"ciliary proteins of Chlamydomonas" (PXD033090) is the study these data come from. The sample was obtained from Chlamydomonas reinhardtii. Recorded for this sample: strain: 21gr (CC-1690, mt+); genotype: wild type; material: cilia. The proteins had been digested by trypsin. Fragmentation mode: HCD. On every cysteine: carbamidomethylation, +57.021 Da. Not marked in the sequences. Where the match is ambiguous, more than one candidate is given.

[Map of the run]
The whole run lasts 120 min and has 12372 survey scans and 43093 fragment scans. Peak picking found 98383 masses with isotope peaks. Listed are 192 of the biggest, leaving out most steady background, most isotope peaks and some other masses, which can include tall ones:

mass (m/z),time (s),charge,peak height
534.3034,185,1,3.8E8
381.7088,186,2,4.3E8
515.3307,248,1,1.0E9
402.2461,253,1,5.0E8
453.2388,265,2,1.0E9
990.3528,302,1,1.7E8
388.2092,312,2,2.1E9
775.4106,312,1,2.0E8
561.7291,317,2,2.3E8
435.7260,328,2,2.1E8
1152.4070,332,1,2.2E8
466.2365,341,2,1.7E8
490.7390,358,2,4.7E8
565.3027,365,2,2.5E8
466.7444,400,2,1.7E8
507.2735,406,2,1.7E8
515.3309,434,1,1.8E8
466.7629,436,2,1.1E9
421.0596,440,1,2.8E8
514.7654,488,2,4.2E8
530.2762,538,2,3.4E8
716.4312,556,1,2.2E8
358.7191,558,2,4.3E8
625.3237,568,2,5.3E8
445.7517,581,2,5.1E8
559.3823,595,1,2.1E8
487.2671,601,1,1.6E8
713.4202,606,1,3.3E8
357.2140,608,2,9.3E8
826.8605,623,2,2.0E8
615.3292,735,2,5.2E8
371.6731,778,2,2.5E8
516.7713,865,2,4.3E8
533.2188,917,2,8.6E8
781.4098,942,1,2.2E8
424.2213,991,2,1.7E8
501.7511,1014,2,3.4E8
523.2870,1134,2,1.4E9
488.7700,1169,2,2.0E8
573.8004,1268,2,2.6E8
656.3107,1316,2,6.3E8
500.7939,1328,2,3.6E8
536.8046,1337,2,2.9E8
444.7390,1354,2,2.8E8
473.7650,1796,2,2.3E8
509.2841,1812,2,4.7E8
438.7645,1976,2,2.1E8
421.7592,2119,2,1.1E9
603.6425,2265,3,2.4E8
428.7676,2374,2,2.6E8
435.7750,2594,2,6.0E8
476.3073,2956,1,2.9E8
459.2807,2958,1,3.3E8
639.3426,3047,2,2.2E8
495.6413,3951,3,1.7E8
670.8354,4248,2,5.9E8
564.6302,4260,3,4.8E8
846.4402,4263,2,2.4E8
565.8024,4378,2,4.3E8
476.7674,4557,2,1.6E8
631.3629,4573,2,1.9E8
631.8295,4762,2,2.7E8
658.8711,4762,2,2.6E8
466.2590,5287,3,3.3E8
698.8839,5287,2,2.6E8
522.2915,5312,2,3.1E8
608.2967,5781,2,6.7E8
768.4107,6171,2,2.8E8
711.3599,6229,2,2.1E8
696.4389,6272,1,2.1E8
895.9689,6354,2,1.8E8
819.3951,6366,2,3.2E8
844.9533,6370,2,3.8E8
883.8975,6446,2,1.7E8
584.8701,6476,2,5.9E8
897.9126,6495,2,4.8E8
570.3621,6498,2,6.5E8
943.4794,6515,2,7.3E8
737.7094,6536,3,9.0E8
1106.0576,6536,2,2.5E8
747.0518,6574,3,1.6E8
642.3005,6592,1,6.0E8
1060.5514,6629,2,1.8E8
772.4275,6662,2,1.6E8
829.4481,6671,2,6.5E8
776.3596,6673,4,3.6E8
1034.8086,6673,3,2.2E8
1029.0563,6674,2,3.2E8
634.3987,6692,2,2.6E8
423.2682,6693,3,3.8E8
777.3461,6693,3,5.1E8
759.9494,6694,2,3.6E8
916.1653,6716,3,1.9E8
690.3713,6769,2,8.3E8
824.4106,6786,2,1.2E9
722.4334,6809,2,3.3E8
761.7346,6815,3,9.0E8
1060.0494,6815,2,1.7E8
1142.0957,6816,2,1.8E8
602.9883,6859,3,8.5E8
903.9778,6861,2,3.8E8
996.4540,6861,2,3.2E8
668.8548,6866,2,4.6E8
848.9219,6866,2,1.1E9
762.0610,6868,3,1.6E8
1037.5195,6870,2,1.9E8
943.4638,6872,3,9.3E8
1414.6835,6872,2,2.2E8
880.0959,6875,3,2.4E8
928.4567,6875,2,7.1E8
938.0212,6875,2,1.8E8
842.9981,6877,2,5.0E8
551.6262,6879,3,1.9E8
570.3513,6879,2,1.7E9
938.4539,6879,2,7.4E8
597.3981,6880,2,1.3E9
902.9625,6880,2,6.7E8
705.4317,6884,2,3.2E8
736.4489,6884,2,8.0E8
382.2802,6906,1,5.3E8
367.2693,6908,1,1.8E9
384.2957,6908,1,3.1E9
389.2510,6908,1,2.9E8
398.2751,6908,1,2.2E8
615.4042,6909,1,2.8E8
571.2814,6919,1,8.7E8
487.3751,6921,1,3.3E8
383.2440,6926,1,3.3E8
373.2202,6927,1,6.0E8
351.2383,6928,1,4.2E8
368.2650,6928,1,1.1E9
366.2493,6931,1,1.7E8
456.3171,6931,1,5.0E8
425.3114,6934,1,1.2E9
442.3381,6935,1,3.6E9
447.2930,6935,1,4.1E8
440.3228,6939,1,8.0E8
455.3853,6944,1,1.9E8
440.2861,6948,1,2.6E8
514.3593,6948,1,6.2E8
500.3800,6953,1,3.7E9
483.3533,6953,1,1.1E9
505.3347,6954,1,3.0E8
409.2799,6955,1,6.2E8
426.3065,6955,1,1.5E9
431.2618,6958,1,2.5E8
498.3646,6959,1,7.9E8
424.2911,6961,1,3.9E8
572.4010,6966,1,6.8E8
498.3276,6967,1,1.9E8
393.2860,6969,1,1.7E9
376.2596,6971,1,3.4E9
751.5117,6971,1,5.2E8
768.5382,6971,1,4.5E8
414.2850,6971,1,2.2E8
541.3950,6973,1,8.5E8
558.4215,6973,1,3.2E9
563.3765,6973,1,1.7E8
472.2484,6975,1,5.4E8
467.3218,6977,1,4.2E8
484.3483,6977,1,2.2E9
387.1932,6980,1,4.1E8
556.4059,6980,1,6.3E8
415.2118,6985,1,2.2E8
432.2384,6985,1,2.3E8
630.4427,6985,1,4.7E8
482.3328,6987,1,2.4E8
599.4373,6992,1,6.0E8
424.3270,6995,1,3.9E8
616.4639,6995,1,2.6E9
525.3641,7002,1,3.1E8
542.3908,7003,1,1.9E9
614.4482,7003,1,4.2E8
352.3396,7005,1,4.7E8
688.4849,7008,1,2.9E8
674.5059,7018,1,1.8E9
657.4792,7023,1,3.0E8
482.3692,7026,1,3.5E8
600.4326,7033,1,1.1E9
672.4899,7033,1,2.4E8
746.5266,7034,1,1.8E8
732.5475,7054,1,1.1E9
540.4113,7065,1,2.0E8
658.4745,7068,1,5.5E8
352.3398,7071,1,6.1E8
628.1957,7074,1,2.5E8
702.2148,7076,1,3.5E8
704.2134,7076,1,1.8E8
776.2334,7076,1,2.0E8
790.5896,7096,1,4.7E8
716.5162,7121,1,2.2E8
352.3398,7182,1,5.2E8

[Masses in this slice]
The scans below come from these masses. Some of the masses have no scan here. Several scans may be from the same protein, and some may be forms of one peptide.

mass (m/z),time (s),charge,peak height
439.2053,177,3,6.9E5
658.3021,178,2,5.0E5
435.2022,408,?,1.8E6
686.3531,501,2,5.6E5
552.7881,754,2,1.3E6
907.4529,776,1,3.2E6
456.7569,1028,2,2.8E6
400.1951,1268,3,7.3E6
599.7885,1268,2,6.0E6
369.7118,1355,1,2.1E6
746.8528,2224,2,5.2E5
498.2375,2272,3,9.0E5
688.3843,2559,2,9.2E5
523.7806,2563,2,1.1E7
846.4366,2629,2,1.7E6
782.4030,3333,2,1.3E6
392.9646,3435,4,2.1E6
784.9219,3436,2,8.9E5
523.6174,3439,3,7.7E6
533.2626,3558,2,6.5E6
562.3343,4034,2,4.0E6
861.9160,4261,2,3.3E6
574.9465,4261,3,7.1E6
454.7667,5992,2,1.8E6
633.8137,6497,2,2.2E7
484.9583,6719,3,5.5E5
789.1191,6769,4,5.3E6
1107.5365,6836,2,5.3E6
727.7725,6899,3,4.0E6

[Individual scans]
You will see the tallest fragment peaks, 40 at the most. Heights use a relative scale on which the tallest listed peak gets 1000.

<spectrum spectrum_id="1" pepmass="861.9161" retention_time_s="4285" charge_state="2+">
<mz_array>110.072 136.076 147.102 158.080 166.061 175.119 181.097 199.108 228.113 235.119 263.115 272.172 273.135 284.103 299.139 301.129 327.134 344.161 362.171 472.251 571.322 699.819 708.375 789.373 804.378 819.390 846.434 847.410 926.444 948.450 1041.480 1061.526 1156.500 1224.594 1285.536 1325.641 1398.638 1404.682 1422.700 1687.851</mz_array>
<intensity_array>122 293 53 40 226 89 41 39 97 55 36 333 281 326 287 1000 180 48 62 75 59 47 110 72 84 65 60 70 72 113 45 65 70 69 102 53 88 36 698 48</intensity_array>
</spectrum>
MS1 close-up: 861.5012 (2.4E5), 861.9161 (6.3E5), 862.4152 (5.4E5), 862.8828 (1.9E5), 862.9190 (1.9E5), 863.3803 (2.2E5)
Assigned peaks: y1 +R = 175.119, y8 = 847.410, y9 +T = 948.450, y10 +L = 1061.526, y11 +Y = 1224.594, y12 +T = 1325.641, y13 +P = 1422.700, b2 +YH = 301.129, y13-H2O = 1404.682, a2 = 273.135, internal PT-H2O = 181.097, internal PT = 199.108, internal HP = 235.119, internal PTY-H2O = 344.161, internal PTY = 362.171, H immonium = 110.072, Y immonium = 136.076
What it could be: {"YHPTYLTGGTWSPSR": "secure"}
Protein: Dynein, 70 kDa intermediate chain, flagellar outer arm (ODA6, P27766)

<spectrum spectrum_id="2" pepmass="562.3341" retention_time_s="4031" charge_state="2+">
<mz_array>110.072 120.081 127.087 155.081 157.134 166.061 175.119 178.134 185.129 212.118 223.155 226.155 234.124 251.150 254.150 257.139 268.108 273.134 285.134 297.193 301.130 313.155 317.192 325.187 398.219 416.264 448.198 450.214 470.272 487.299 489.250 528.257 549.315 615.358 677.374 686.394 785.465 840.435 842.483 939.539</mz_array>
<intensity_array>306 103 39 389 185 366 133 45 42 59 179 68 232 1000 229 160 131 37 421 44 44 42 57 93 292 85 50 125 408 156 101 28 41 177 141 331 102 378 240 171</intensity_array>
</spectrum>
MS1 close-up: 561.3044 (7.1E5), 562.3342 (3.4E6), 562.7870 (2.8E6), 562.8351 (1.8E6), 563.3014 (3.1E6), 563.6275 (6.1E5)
Assigned peaks: y1 +R = 175.119, y3 +AA = 317.192, y4 +V = 416.264, y5 +A = 487.299, y6 +Q = 615.358, y7 +A = 686.394, y8 +V = 785.465, y9 +G = 842.483, y10 +P = 939.539, y10²⁺ = 470.272, b2 +AL = 185.129, a2 = 157.134, internal PGV = 254.150, internal PGVA = 325.187
What it could be: {"ALPGVAQAVAAR": "secure"}
Protein: Cilia- and flagella-associated protein 91 (CHLRE_07g330700v5, A0A2K3DJU2)

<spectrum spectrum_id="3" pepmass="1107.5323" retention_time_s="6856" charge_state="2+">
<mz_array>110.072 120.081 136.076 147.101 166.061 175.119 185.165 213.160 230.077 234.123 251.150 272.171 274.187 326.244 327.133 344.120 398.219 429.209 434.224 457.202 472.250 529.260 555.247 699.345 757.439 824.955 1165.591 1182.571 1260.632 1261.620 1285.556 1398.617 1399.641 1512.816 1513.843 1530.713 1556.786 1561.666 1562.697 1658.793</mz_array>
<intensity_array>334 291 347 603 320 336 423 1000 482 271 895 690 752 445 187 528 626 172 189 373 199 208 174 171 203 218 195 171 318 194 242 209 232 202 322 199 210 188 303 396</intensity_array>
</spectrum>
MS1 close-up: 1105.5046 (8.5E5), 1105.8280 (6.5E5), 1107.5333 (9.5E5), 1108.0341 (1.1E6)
Assigned peaks: y1 +R = 175.119, y2 +V = 274.187, y5 +YFD = 699.345, y15 = 1658.793, b2 +DN = 230.077, b3 +N = 344.120, b4 +L = 457.202, a4 = 429.209, F immonium = 120.081, Y immonium = 136.076
What it could be: {"DNNLVGAGQYNGQLAYFDVR": "probable"}
Protein: Dynein, 70 kDa intermediate chain, flagellar outer arm (ODA6, P27766)

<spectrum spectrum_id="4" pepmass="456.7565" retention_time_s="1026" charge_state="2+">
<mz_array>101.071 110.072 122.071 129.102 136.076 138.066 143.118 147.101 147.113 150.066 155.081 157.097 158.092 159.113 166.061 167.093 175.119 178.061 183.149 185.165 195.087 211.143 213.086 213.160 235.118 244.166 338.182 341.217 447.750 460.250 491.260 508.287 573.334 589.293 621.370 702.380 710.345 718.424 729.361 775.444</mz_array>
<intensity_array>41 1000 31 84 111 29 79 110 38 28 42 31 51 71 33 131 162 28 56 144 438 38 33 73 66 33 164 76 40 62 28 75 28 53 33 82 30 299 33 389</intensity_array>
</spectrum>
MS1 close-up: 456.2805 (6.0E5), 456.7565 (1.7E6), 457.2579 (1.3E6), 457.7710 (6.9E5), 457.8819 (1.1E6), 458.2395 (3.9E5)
Assigned peaks: y1 +R = 175.119, y4 +YGL = 508.287, y5 +I = 621.370, y6 +P = 718.424, y7 +G = 775.444, b2 +HG = 195.087, y1-NH3 = 158.092, y4-NH3 = 491.260, a2 = 167.093, prec-H2O²⁺ = 447.750, internal GP = 155.081, internal PI-CO = 183.149, internal PI = 211.143, H immonium = 110.072, Y immonium = 136.076
What it could be: {"HGPIYGLR": "secure"}
Protein: Dynein, 70 kDa intermediate chain, flagellar outer arm (ODA6, P27766)

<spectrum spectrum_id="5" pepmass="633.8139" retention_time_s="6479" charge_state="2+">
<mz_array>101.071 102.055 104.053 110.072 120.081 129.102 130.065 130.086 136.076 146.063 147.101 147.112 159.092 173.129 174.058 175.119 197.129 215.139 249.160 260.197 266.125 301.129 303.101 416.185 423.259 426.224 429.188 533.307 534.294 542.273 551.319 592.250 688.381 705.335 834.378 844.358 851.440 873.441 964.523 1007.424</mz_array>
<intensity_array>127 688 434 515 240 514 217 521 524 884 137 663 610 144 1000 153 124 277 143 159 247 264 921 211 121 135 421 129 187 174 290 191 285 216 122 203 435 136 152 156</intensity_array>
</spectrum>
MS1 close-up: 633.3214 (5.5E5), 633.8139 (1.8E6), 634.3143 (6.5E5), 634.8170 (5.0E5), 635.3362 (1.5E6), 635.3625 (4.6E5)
Assigned peaks: y1 +K = 147.112, y2 +I = 260.197, y3 +Y = 423.259, y4 +Q = 551.319, y5 +H = 688.381, y6 +Y = 851.440, y6²⁺ = 426.224, y7 +I = 964.523, b1 +[Acetyl]-M = 174.058, b2 +E = 303.101, b3 +I = 416.185, b6 +YHQ = 844.358, b7 +Y = 1007.424, y1-H2O = 129.102, y1-NH3 = 130.086, y4-H2O = 533.307, y4-NH3 = 534.294, a1 = 146.063, internal HQ = 266.125, internal YH = 301.129, internal YHQ = 429.188, internal IYHQ = 542.273, internal YHQY = 592.250, Q immonium = 101.071, E immonium = 102.055, M immonium = 104.053, H immonium = 110.072, Y immonium = 136.076
What it could be: {"[Acetyl]-MEIYHQYIK": "secure"}
Protein: Dynein, 70 kDa intermediate chain, flagellar outer arm (ODA6, P27766)

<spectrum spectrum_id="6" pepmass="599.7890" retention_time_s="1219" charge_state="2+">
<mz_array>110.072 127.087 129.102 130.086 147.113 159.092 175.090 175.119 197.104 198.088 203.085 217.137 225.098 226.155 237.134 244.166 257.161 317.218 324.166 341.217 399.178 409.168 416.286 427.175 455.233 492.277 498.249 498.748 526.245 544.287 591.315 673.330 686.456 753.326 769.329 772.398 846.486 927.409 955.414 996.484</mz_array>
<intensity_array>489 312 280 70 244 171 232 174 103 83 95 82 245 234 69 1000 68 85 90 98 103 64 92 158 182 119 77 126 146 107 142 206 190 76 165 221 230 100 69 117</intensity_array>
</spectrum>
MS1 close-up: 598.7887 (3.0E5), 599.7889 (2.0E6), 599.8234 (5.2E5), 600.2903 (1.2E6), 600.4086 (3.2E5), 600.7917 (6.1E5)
Assigned peaks: y1 +K = 147.113, y2 +P = 244.166, y5 +GGW = 544.287, y6 +E = 673.330, y7 +V = 772.398, y8²⁺ +H = 455.233, y9 +S = 996.484, y9²⁺ = 498.748, b2 +AM = 203.085, b4 +SH = 427.175, b5 +V = 526.245, b8 +EGG = 769.329, b9 +W = 955.414, y1-H2O = 129.102, y1-NH3 = 130.086, y2-H2O = 226.155, b4-H2O = 409.168, a2 = 175.090, a4 = 399.178, a5 = 498.249, a9 = 927.409, internal SH-CO = 197.104, internal SH = 225.098, internal HV = 237.134, internal SHV = 324.166, H immonium = 110.072, W immonium = 159.092
What it could be: {"AMSHVEGGWPK": "secure"}
Protein: Dynein, 70 kDa intermediate chain, flagellar outer arm (ODA6, P27766)

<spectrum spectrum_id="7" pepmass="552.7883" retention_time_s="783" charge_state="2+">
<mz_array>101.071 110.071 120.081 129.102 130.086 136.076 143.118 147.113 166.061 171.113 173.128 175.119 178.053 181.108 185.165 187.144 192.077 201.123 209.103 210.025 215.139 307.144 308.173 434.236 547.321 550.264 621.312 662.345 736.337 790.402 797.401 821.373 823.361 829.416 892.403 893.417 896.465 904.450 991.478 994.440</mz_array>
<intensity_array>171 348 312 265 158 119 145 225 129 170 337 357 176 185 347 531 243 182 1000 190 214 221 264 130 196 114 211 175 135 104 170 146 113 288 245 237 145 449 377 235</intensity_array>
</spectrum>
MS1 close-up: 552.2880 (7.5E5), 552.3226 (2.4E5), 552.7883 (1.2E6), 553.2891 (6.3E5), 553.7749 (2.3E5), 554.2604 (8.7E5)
Assigned peaks: y1 +R = 175.119, y4 +ATS = 434.236, y5 +L = 547.321, y6 +D = 662.345, y8 +GA = 790.402, y10 +GG = 904.450, y11 +S = 991.478, b2 +IS = 201.123, y9-H2O = 829.416, a2 = 173.128
What it could be: {"ISGGGADLATSR": "secure"}
Protein: 1,3-beta-glucan synthase (CHLRE_03g198200v5, A0A2K3DYT3)

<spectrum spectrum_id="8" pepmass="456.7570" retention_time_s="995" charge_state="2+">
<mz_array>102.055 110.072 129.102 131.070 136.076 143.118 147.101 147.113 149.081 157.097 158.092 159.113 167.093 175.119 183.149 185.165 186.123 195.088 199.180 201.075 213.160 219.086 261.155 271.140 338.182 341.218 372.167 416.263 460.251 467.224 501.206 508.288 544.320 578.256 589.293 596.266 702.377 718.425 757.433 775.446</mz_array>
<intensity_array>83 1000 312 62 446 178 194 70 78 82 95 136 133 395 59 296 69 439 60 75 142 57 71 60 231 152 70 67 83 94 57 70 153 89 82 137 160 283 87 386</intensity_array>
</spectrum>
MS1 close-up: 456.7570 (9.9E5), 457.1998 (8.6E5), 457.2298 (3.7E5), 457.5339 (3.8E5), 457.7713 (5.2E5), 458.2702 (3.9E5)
The same precursor as scan 4. The peaks in common include that scan's b2, y1, y4, y6 and y7.
Assigned peaks: y1 +R = 175.119, y4 +YGL = 508.288, y6 +PI = 718.425, y7 +G = 775.446, b2 +HG = 195.088, y1-NH3 = 158.092, a2 = 167.093, H immonium = 110.072, Y immonium = 136.076
What it could be: {"HGPIYGLR": "probable"}
Protein: Dynein, 70 kDa intermediate chain, flagellar outer arm (ODA6, P27766)

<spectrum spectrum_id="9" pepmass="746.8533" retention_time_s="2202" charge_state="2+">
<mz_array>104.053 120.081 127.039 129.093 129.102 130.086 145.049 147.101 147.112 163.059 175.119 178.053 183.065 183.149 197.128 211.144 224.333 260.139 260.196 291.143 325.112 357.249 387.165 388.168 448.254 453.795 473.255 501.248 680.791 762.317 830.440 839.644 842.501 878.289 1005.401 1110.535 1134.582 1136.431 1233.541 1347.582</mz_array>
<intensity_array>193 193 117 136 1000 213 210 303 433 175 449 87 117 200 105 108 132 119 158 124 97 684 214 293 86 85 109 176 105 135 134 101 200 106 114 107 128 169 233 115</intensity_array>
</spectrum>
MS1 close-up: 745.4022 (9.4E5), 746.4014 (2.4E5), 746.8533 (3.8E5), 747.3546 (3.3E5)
Assigned peaks: y1 +K = 147.112, y2 +L = 260.196, y3 +P = 357.249, y7 = 830.440, y10 +NEC = 1233.541, b2 +KM = 260.139, b6 = 762.317, b8 +EN = 1005.401, b9 +M = 1136.431, y1-H2O = 129.102, y1-NH3 = 130.086, y11-NH3 = 1347.582, M immonium = 104.053
What it could be: {"KMNECVENMPLK": "secure"}
Protein: Dynein, 70 kDa intermediate chain, flagellar outer arm (ODA6, P27766)

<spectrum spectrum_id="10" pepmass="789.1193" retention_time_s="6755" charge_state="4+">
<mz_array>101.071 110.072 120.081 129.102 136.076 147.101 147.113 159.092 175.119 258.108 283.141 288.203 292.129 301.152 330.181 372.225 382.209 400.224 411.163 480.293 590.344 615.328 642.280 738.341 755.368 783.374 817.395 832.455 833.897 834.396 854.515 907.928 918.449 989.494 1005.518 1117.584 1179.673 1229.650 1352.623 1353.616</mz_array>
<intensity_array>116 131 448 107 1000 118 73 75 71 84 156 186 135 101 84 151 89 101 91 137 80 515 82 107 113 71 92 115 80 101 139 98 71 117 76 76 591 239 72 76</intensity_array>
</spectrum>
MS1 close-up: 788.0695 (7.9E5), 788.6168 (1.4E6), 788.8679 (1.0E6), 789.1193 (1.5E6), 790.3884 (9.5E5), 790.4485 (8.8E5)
Assigned peaks: y1 +K = 147.113, y4 +PHV = 480.293, y9 = 1005.518, y12 +TMD = 1352.623, y14²⁺ +NV = 783.374, y15²⁺ +T = 833.897, b6 = 642.280, b7 +I = 755.368, y1-H2O = 129.102, y23-H2O²⁺ = 1353.616, b4-NH3 = 411.163, b7-NH3 = 738.341, a1 = 101.071, internal QE = 258.108, internal YQ = 292.129, H immonium = 110.072, F immonium = 120.081, Y immonium = 136.076, y15²⁺ isotope = 834.396
What it could be: {"QNNAVDIYQEYFTNVTMDHTSEAPHVK isolated at M+2": "probable"}
Protein: Dynein, 70 kDa intermediate chain, flagellar outer arm (ODA6, P27766)

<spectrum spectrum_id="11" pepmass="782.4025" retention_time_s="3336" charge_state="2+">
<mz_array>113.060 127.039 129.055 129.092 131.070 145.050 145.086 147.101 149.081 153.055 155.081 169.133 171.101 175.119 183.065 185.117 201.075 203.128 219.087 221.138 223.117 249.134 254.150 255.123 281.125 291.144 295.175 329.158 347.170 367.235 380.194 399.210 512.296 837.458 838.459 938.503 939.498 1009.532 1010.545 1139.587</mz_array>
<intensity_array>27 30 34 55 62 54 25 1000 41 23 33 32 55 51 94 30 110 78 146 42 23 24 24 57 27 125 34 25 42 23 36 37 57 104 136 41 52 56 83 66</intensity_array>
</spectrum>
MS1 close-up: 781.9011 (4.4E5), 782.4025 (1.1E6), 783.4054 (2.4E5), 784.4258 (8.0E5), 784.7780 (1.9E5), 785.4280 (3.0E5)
Assigned peaks: y1 +R = 175.119, y3 +SH = 399.210, y4 +I = 512.296, y7 +PID = 837.458, y8 +T = 938.503, y9 +A = 1009.532, y7 isotope = 838.459, y8 isotope = 939.498
What it could be: {"GNGPVEATPIDISHR isolated at M+1": "probable"}
Protein: Dynein, 70 kDa intermediate chain, flagellar outer arm (ODA6, P27766)

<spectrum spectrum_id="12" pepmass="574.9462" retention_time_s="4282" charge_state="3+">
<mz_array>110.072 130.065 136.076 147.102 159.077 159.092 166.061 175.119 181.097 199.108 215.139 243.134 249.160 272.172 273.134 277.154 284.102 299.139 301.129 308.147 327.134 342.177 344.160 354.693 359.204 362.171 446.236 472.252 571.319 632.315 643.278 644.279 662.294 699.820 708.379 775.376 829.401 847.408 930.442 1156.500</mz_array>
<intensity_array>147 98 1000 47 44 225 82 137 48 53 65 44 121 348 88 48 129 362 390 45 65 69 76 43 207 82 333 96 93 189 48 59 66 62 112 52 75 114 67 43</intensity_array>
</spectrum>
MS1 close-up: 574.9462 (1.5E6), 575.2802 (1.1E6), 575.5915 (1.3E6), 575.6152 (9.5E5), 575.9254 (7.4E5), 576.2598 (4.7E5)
The same neutral mass as scan 1, in a different charge state and at about the same time. Recurring here: scan 1's b2, y1 and y8.
Assigned peaks: y1 +R = 175.119, y3 +PS = 359.204, y4 +S = 446.236, y5 +W = 632.315, y8 +GGT = 847.408, b2 +YH = 301.129, b5 +PTY = 662.294, b6 +L = 775.376, y3-NH3 = 342.177, y5-NH3²⁺ = 308.147, y8-H2O = 829.401, y9-H2O = 930.442, b5-H2O = 644.279, a2 = 273.134, internal TG = 159.077, internal PT-H2O = 181.097, internal PT = 199.108, internal LT = 215.139, internal YL-CO = 249.160, internal YL = 277.154, internal PTY-H2O = 344.160, internal PTY = 362.171, H immonium = 110.072, Y immonium = 136.076, W immonium = 159.092
What it could be: {"YHPTYLTGGTWSPSR": "secure"}
Protein: Dynein, 70 kDa intermediate chain, flagellar outer arm (ODA6, P27766)

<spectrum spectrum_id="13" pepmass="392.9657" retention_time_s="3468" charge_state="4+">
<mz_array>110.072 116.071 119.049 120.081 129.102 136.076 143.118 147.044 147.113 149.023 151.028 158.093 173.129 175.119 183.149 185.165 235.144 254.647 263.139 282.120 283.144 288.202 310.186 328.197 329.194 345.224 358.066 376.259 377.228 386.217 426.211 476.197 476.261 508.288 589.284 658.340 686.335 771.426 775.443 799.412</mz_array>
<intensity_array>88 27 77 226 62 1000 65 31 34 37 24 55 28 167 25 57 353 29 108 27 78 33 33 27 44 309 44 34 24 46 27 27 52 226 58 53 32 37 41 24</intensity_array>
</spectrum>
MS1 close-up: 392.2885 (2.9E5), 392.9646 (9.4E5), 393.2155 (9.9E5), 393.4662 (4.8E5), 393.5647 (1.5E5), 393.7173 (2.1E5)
Compared with scan 8, this peptide measures about 656.33 Da heavier. The peaks in common include that scan's y1, y4 and y7.
Assigned peaks: y1 +R = 175.119, y2 +L = 288.202, y3 +G = 345.224, y4 +Y = 508.288, y4²⁺ = 254.647, y7 +GPI = 775.443, b2 +YV = 263.139, b8²⁺ = 426.211, y1-NH3 = 158.093, y3-NH3 = 328.197, a2 = 235.144, internal SGH = 282.120, H immonium = 110.072, Y immonium = 136.076
What it could be: {"YVLSGHHGPIYGLR": "secure"}
Protein: Dynein, 70 kDa intermediate chain, flagellar outer arm (ODA6, P27766)

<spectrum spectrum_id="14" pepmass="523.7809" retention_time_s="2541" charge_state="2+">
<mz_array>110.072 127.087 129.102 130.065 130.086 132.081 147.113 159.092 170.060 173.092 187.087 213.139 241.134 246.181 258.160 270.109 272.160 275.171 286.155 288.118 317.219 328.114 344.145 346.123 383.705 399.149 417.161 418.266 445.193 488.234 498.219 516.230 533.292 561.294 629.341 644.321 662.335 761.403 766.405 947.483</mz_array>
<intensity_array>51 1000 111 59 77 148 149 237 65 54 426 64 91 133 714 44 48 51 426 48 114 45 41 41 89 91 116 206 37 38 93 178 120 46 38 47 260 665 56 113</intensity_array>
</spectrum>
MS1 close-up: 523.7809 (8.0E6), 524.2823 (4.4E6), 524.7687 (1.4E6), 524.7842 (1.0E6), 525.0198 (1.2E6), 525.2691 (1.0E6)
Assigned peaks: y1 +K = 147.113, y2 +V = 246.181, y3 +A = 317.219, y4 +T = 418.266, y5 +D = 533.292, y6 +E = 662.335, y7 +V = 761.403, y8 +W = 947.483, b2 +VW = 286.155, y1-H2O = 129.102, y1-NH3 = 130.086, y6-H2O = 644.321, a2 = 258.160, internal TA = 173.092, internal DTA-H2O = 270.109, internal TAV = 272.160, internal DTA = 288.118, internal EDT-H2O = 328.114, internal VED = 344.145, internal EDT = 346.123, internal EDTA = 417.161, internal VEDT = 445.193, W immonium = 159.092
What it could be: {"VWVEDTAVK": "secure"}
Protein: Dynein, 70 kDa intermediate chain, flagellar outer arm (ODA6, P27766)

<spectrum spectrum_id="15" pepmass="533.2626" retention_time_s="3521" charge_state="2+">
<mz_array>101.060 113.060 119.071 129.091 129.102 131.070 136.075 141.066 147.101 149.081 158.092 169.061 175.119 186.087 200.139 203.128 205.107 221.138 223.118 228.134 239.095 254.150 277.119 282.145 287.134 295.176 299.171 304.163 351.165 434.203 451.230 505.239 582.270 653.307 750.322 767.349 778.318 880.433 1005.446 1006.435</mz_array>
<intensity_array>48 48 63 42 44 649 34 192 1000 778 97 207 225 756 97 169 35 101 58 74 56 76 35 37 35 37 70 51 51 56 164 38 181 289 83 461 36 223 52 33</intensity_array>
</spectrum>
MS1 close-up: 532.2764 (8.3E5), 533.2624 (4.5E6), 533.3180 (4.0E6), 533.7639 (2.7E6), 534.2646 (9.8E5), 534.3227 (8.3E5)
Assigned peaks: y1 +R = 175.119, y2 +E = 304.163, y3 +F = 451.230, y4 +M = 582.270, y5 +A = 653.307, y6 +N = 767.349, y7 +I = 880.433, b2 +AN = 186.087, b3 +I = 299.171, y2-NH3 = 287.134, y3-NH3 = 434.203, y6-NH3 = 750.322, b2-NH3 = 169.061, b3-NH3 = 282.145, a2 = 158.092, internal NI-CO = 200.139, internal NI = 228.134, internal FE = 277.119
What it could be: {"ANINAMFER": "secure"}
Protein: Dynein, 70 kDa intermediate chain, flagellar outer arm (ODA6, P27766)

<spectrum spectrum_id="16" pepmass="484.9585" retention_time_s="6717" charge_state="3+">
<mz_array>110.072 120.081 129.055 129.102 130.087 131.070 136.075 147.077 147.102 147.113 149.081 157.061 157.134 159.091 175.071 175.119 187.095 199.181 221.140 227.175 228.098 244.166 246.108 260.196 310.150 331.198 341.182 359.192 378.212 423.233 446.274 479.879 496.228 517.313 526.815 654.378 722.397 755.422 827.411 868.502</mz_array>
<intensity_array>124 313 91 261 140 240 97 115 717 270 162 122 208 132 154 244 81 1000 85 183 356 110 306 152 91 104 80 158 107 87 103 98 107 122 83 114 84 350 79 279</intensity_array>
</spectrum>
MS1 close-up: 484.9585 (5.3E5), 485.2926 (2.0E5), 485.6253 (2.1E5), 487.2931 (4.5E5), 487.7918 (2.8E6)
Assigned peaks: y1 +K = 147.113, y2 +L = 260.196, y3 +W = 446.274, y4 +A = 517.313, y5 +H = 654.378, y6 +T = 755.422, y6²⁺ = 378.212, y7 +L = 868.502, y9²⁺ +AI = 526.815, b2 +II = 227.175, y1-H2O = 129.102, y1-NH3 = 130.087, a2 = 199.181, internal SS-CO = 147.077, internal SS-H2O = 157.061, internal SS = 175.071, internal SSA-H2O = 228.098, internal SSA = 246.108, internal THA = 310.150, internal ISSA = 359.192, internal LTHA = 423.233, internal THAW = 496.228, H immonium = 110.072, W immonium = 159.091
What it could be: {"IISSAILTHAWLK": "secure"}
Protein: 1,3-beta-glucan synthase (CHLRE_03g198200v5, A0A2K3DYT3)

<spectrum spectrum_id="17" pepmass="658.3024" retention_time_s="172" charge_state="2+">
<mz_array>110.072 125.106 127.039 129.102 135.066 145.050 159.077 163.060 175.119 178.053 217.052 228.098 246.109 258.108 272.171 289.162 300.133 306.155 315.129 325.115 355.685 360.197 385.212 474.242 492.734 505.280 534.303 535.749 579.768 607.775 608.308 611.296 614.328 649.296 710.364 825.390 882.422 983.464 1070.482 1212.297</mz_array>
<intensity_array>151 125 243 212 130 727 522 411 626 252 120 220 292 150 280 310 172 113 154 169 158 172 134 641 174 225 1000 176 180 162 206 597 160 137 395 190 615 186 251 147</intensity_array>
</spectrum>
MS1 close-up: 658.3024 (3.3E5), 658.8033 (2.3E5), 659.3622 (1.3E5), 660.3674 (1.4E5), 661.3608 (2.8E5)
Assigned peaks: y1 +R = 175.119, y3 +GG = 289.162, y4 +A = 360.197, y5 +N = 474.242, y6 +H = 611.296, y7 +V = 710.364, y7²⁺ = 355.685, y8 +D = 825.390, y9 +G = 882.422, y10 +T = 983.464, y11 +S = 1070.482, y11²⁺ = 535.749, y13²⁺ +GS = 607.775, b2 +TG = 159.077, b3 +S = 246.109, b3-H2O = 228.098, b4-H2O = 315.129, prec-H2O²⁺ = 649.296, H immonium = 110.072
What it could be: {"TGSSTGDVHNAGGR": "secure"}
Protein: 1,3-beta-glucan synthase (CHLRE_03g198200v5, A0A2K3DYT3)

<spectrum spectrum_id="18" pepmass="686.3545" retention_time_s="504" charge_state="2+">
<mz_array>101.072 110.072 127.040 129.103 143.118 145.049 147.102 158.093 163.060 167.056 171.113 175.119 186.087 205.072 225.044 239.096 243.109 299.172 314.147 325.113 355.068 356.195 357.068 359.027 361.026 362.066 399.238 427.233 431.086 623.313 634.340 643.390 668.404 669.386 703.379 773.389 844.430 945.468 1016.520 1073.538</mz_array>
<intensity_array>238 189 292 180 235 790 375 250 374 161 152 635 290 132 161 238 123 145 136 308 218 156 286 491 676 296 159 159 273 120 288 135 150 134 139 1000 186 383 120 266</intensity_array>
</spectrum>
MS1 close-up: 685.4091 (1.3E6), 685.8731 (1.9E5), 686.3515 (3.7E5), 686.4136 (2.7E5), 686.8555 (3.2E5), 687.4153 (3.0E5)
Assigned peaks: y1 +R = 175.119, y8 = 773.389, y9 +A = 844.430, y10 +T = 945.468, y11 +A = 1016.520, y12 +G = 1073.538, b2 +AV = 171.113, b3 +Q = 299.172, b4 +G = 356.195, b5 +A = 427.233, y1-NH3 = 158.093, a2 = 143.118, a5 = 399.238, Q immonium = 101.072
What it could be: {"AVQGATAPGTAANSR": "secure"}
Protein: 1,3-beta-glucan synthase (CHLRE_03g198200v5, A0A2K3DYT3)

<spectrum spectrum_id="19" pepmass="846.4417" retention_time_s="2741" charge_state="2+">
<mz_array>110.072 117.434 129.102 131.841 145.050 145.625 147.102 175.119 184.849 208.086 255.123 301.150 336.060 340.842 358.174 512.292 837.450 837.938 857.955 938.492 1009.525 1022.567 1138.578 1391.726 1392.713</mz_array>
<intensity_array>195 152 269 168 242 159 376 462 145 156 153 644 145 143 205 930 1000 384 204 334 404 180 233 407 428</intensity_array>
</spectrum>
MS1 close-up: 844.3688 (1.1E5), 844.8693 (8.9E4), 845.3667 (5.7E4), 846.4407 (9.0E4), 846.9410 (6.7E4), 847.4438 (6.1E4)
Assigned peaks: y1 +R = 175.119, y4 +ISH = 512.292, y7 +PID = 837.450, y8 +T = 938.492, y9 +A = 1009.525, y10 +E = 1138.578, y13 +GPV = 1391.726, b3 +KGN[Deamidated] = 301.150, b4 +G = 358.174, prec-NH3²⁺ = 837.938, H immonium = 110.072
What it could be: {"KGN[Deamidated]GPVEATPIDISHR": "probable"}
Protein: Dynein, 70 kDa intermediate chain, flagellar outer arm (ODA6, P27766)

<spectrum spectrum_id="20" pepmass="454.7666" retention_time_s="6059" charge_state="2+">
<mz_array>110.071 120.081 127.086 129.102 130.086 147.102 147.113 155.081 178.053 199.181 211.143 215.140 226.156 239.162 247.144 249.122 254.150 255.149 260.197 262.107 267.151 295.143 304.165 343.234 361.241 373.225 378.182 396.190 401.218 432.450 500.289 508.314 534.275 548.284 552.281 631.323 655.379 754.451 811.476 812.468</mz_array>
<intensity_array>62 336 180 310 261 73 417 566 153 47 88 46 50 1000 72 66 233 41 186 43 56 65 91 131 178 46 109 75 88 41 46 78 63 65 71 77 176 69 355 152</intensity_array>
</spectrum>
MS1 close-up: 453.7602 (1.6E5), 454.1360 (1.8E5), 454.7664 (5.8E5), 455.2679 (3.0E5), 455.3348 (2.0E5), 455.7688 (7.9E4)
Assigned peaks: y1 +K = 147.113, y2 +I = 260.197, y3 +T = 361.241, y4 +F = 508.314, y5 +F = 655.379, y6 +V = 754.451, y7 +G = 811.476, b2 +PG = 155.081, b3 +V = 254.150, b4 +F = 401.218, b5 +F = 548.284, y1-H2O = 129.102, y1-NH3 = 130.086, y3-H2O = 343.234, b6-H2O = 631.323, a2 = 127.086, a3 = 226.156, a4 = 373.225, internal TI = 215.140, internal VF = 247.144, internal FT = 249.122, internal FF-CO = 267.151, internal FF = 295.143, internal GVF = 304.165, internal FFT-H2O = 378.182, internal FFT = 396.190, F immonium = 120.081
What it could be: {"PGVFFTIK": "secure"}
Protein: Dynein, 70 kDa intermediate chain, flagellar outer arm (ODA6, P27766)

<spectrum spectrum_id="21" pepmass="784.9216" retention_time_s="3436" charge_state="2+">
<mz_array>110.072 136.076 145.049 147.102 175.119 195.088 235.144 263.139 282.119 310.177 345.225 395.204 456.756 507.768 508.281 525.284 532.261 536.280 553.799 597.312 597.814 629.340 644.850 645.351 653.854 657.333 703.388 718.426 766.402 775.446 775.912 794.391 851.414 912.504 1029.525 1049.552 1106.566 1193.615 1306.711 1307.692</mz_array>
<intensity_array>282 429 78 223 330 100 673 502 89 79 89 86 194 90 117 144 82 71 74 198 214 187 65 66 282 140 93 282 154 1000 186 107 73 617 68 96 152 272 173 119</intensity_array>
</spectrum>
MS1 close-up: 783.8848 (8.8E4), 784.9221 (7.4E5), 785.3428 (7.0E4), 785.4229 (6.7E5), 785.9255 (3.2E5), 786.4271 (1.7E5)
Same neutral mass as scan 13, in a different charge state. The peaks in common include scan 13's b2, y1, y3, y4 and y7.
Assigned peaks: y1 +R = 175.119, y3 +GL = 345.225, y4 +Y = 508.281, y6 +PI = 718.426, y7 +G = 775.446, y8 +H = 912.504, y8²⁺ = 456.756, y9 +H = 1049.552, y9²⁺ = 525.284, y10²⁺ +G = 553.799, y11 +S = 1193.615, y11²⁺ = 597.312, y12 +L = 1306.711, y12²⁺ = 653.854, y13²⁺ +V = 703.388, b2 +YV = 263.139, b6 = 657.333, b7 +H = 794.391, b8 +G = 851.414, y12-H2O²⁺ = 644.850, a2 = 235.144, a6 = 629.340, a7 = 766.402, prec-H2O²⁺ = 775.912, internal GH = 195.088, internal SGH = 282.119, internal LSGH = 395.204, H immonium = 110.072, Y immonium = 136.076, y11²⁺ isotope = 597.814, y12-H2O²⁺ isotope = 645.351
What it could be: {"YVLSGHHGPIYGLR": "secure"}
Protein: Dynein, 70 kDa intermediate chain, flagellar outer arm (ODA6, P27766)

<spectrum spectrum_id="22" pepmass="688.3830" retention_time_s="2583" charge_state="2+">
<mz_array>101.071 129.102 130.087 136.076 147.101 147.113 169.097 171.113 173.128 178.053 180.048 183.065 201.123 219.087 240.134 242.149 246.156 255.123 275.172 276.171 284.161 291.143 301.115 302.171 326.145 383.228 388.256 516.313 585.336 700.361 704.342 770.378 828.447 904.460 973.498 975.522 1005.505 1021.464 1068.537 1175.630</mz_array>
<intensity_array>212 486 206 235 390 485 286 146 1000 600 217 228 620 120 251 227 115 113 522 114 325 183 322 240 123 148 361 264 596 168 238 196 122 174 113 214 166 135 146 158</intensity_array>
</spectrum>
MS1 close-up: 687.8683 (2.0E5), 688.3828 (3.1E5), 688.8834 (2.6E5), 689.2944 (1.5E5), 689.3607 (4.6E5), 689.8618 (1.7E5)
Assigned peaks: y1 +K = 147.113, y5 = 585.336, y6 +D = 700.361, y7 +K = 828.447, y8 +F = 975.522, y10 +TV = 1175.630, b2 +TV = 201.123, b3 +T = 302.171, y1-H2O = 129.102, y1-NH3 = 130.087, b3-H2O = 284.161, b4-H2O = 383.228, a2 = 173.128, internal PNN = 326.145
What it could be: {"TVTVFKDPNNIK": "secure"}
Protein: Dynein, 70 kDa intermediate chain, flagellar outer arm (ODA6, P27766)

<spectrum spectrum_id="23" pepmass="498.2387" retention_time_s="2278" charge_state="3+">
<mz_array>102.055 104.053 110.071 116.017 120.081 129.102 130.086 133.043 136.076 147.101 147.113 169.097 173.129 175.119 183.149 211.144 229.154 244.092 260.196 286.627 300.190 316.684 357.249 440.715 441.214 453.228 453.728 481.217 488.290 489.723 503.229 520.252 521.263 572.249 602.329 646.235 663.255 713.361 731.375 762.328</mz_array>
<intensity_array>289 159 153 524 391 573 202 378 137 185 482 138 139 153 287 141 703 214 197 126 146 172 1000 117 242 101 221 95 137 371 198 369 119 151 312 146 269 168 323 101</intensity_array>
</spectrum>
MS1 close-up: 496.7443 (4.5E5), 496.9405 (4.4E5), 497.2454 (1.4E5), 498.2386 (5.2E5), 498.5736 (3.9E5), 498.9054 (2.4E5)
Same neutral mass as scan 9, at another charge. Recurring here: that scan's b6, y1, y2 and y3.
Assigned peaks: y1 +K = 147.113, y2 +L = 260.196, y3 +P = 357.249, y4 +M = 488.290, y5 +N = 602.329, y6 +E = 731.375, b4 = 503.229, b5 +C = 663.255, b6 +V = 762.328, y1-H2O = 129.102, y1-NH3 = 130.086, y6-H2O = 713.361, b5-NH3 = 646.235, E immonium = 102.055, M immonium = 104.053, C(cam) immonium = 133.043
What it could be: {"KMNECVENMPLK": "secure"}
Protein: Dynein, 70 kDa intermediate chain, flagellar outer arm (ODA6, P27766)

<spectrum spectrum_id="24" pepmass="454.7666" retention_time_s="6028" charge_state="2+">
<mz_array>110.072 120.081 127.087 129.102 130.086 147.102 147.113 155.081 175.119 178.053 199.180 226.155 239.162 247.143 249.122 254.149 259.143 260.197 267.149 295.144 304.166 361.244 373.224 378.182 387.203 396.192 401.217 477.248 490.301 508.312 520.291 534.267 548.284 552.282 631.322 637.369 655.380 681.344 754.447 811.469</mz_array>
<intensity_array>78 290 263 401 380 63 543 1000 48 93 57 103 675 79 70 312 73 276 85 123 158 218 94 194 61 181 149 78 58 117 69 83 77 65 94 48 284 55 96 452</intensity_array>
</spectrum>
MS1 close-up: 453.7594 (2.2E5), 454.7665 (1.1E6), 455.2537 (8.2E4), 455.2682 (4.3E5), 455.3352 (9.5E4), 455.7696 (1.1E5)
Same precursor as scan 20. Recurring here: scan 20's b5, y1, y2, y3, y4, y5, y6 and y7.
Assigned peaks: y1 +K = 147.113, y2 +I = 260.197, y3 +T = 361.244, y4 +F = 508.312, y5 +F = 655.380, y6 +V = 754.447, y7 +G = 811.469, b2 +PG = 155.081, b3 +V = 254.149, b4 +F = 401.217, b5 +F = 548.284, y1-H2O = 129.102, y1-NH3 = 130.086, y4-H2O = 490.301, y5-H2O = 637.369, b6-H2O = 631.322, a2 = 127.087, a3 = 226.155, a4 = 373.224, a5 = 520.291, internal VF = 247.143, internal FT = 249.122, internal FF-CO = 267.149, internal FF = 295.144, internal GVF = 304.166, internal FFT-H2O = 378.182, internal FFT = 396.192, F immonium = 120.081
What it could be: {"PGVFFTIK": "secure"}
Protein: Dynein, 70 kDa intermediate chain, flagellar outer arm (ODA6, P27766)

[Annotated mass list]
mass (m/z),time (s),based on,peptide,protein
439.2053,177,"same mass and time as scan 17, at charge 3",TGSSTGDVHNAGGR,"1,3-beta-glucan synthase (A0A2K3DYT3)"
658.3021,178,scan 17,TGSSTGDVHNAGGR,"1,3-beta-glucan synthase (A0A2K3DYT3)"
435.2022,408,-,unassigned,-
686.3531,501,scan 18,AVQGATAPGTAANSR,"1,3-beta-glucan synthase (A0A2K3DYT3)"
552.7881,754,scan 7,ISGGGADLATSR,"1,3-beta-glucan synthase (A0A2K3DYT3)"
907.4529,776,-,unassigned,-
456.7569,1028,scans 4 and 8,HGPIYGLR,ODA6
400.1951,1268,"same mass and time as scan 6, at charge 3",AMSHVEGGWPK,ODA6
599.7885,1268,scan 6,AMSHVEGGWPK,ODA6
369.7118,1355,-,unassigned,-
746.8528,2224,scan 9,KMNECVENMPLK,ODA6
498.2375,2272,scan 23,KMNECVENMPLK,ODA6
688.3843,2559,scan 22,TVTVFKDPNNIK,ODA6
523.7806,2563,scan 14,VWVEDTAVK,ODA6
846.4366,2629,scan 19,KGN[Deamidated]GPVEATPIDISHR,ODA6
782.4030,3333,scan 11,GNGPVEATPIDISHR isolated at M+1,ODA6
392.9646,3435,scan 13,YVLSGHHGPIYGLR,ODA6
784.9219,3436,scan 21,YVLSGHHGPIYGLR,ODA6
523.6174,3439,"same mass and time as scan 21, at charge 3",YVLSGHHGPIYGLR,ODA6
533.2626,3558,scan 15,ANINAMFER,ODA6
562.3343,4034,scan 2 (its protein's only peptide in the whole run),ALPGVAQAVAAR,Cilia- and flagella-associated protein 91 (A0A2K3DJU2) (rests on one peptide)
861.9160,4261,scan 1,YHPTYLTGGTWSPSR,ODA6
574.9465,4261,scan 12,YHPTYLTGGTWSPSR,ODA6
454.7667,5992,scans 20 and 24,PGVFFTIK,ODA6
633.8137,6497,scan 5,[Acetyl]-MEIYHQYIK,ODA6
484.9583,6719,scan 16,IISSAILTHAWLK,"1,3-beta-glucan synthase (A0A2K3DYT3)"
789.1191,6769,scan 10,QNNAVDIYQEYFTNVTMDHTSEAPHVK isolated at M+2,ODA6
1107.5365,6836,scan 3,DNNLVGAGQYNGQLAYFDVR,ODA6
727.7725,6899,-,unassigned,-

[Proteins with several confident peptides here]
- Scans 1, 3, 4, 5, 6, 8, 9, 10, 11, 12, 13, 14, 15, 19, 20, 21, 22, 23 and 24: 14 peptides of Dynein, 70 kDa intermediate chain, flagellar outer arm (ODA6, P27766). These scans cover residues 1-9, 73-83, 123-161, 228-263, 296-307, 356-369, 388-396, 404-426 and 493-501 of its 567 residues.
- Scans 7, 16, 17 and 18: 4 peptides of 1,3-beta-glucan synthase (CHLRE_03g198200v5, A0A2K3DYT3). These scans cover residues 985-997, 1409-1423, 1557-1570 and 2846-2857 of its 3455 residues.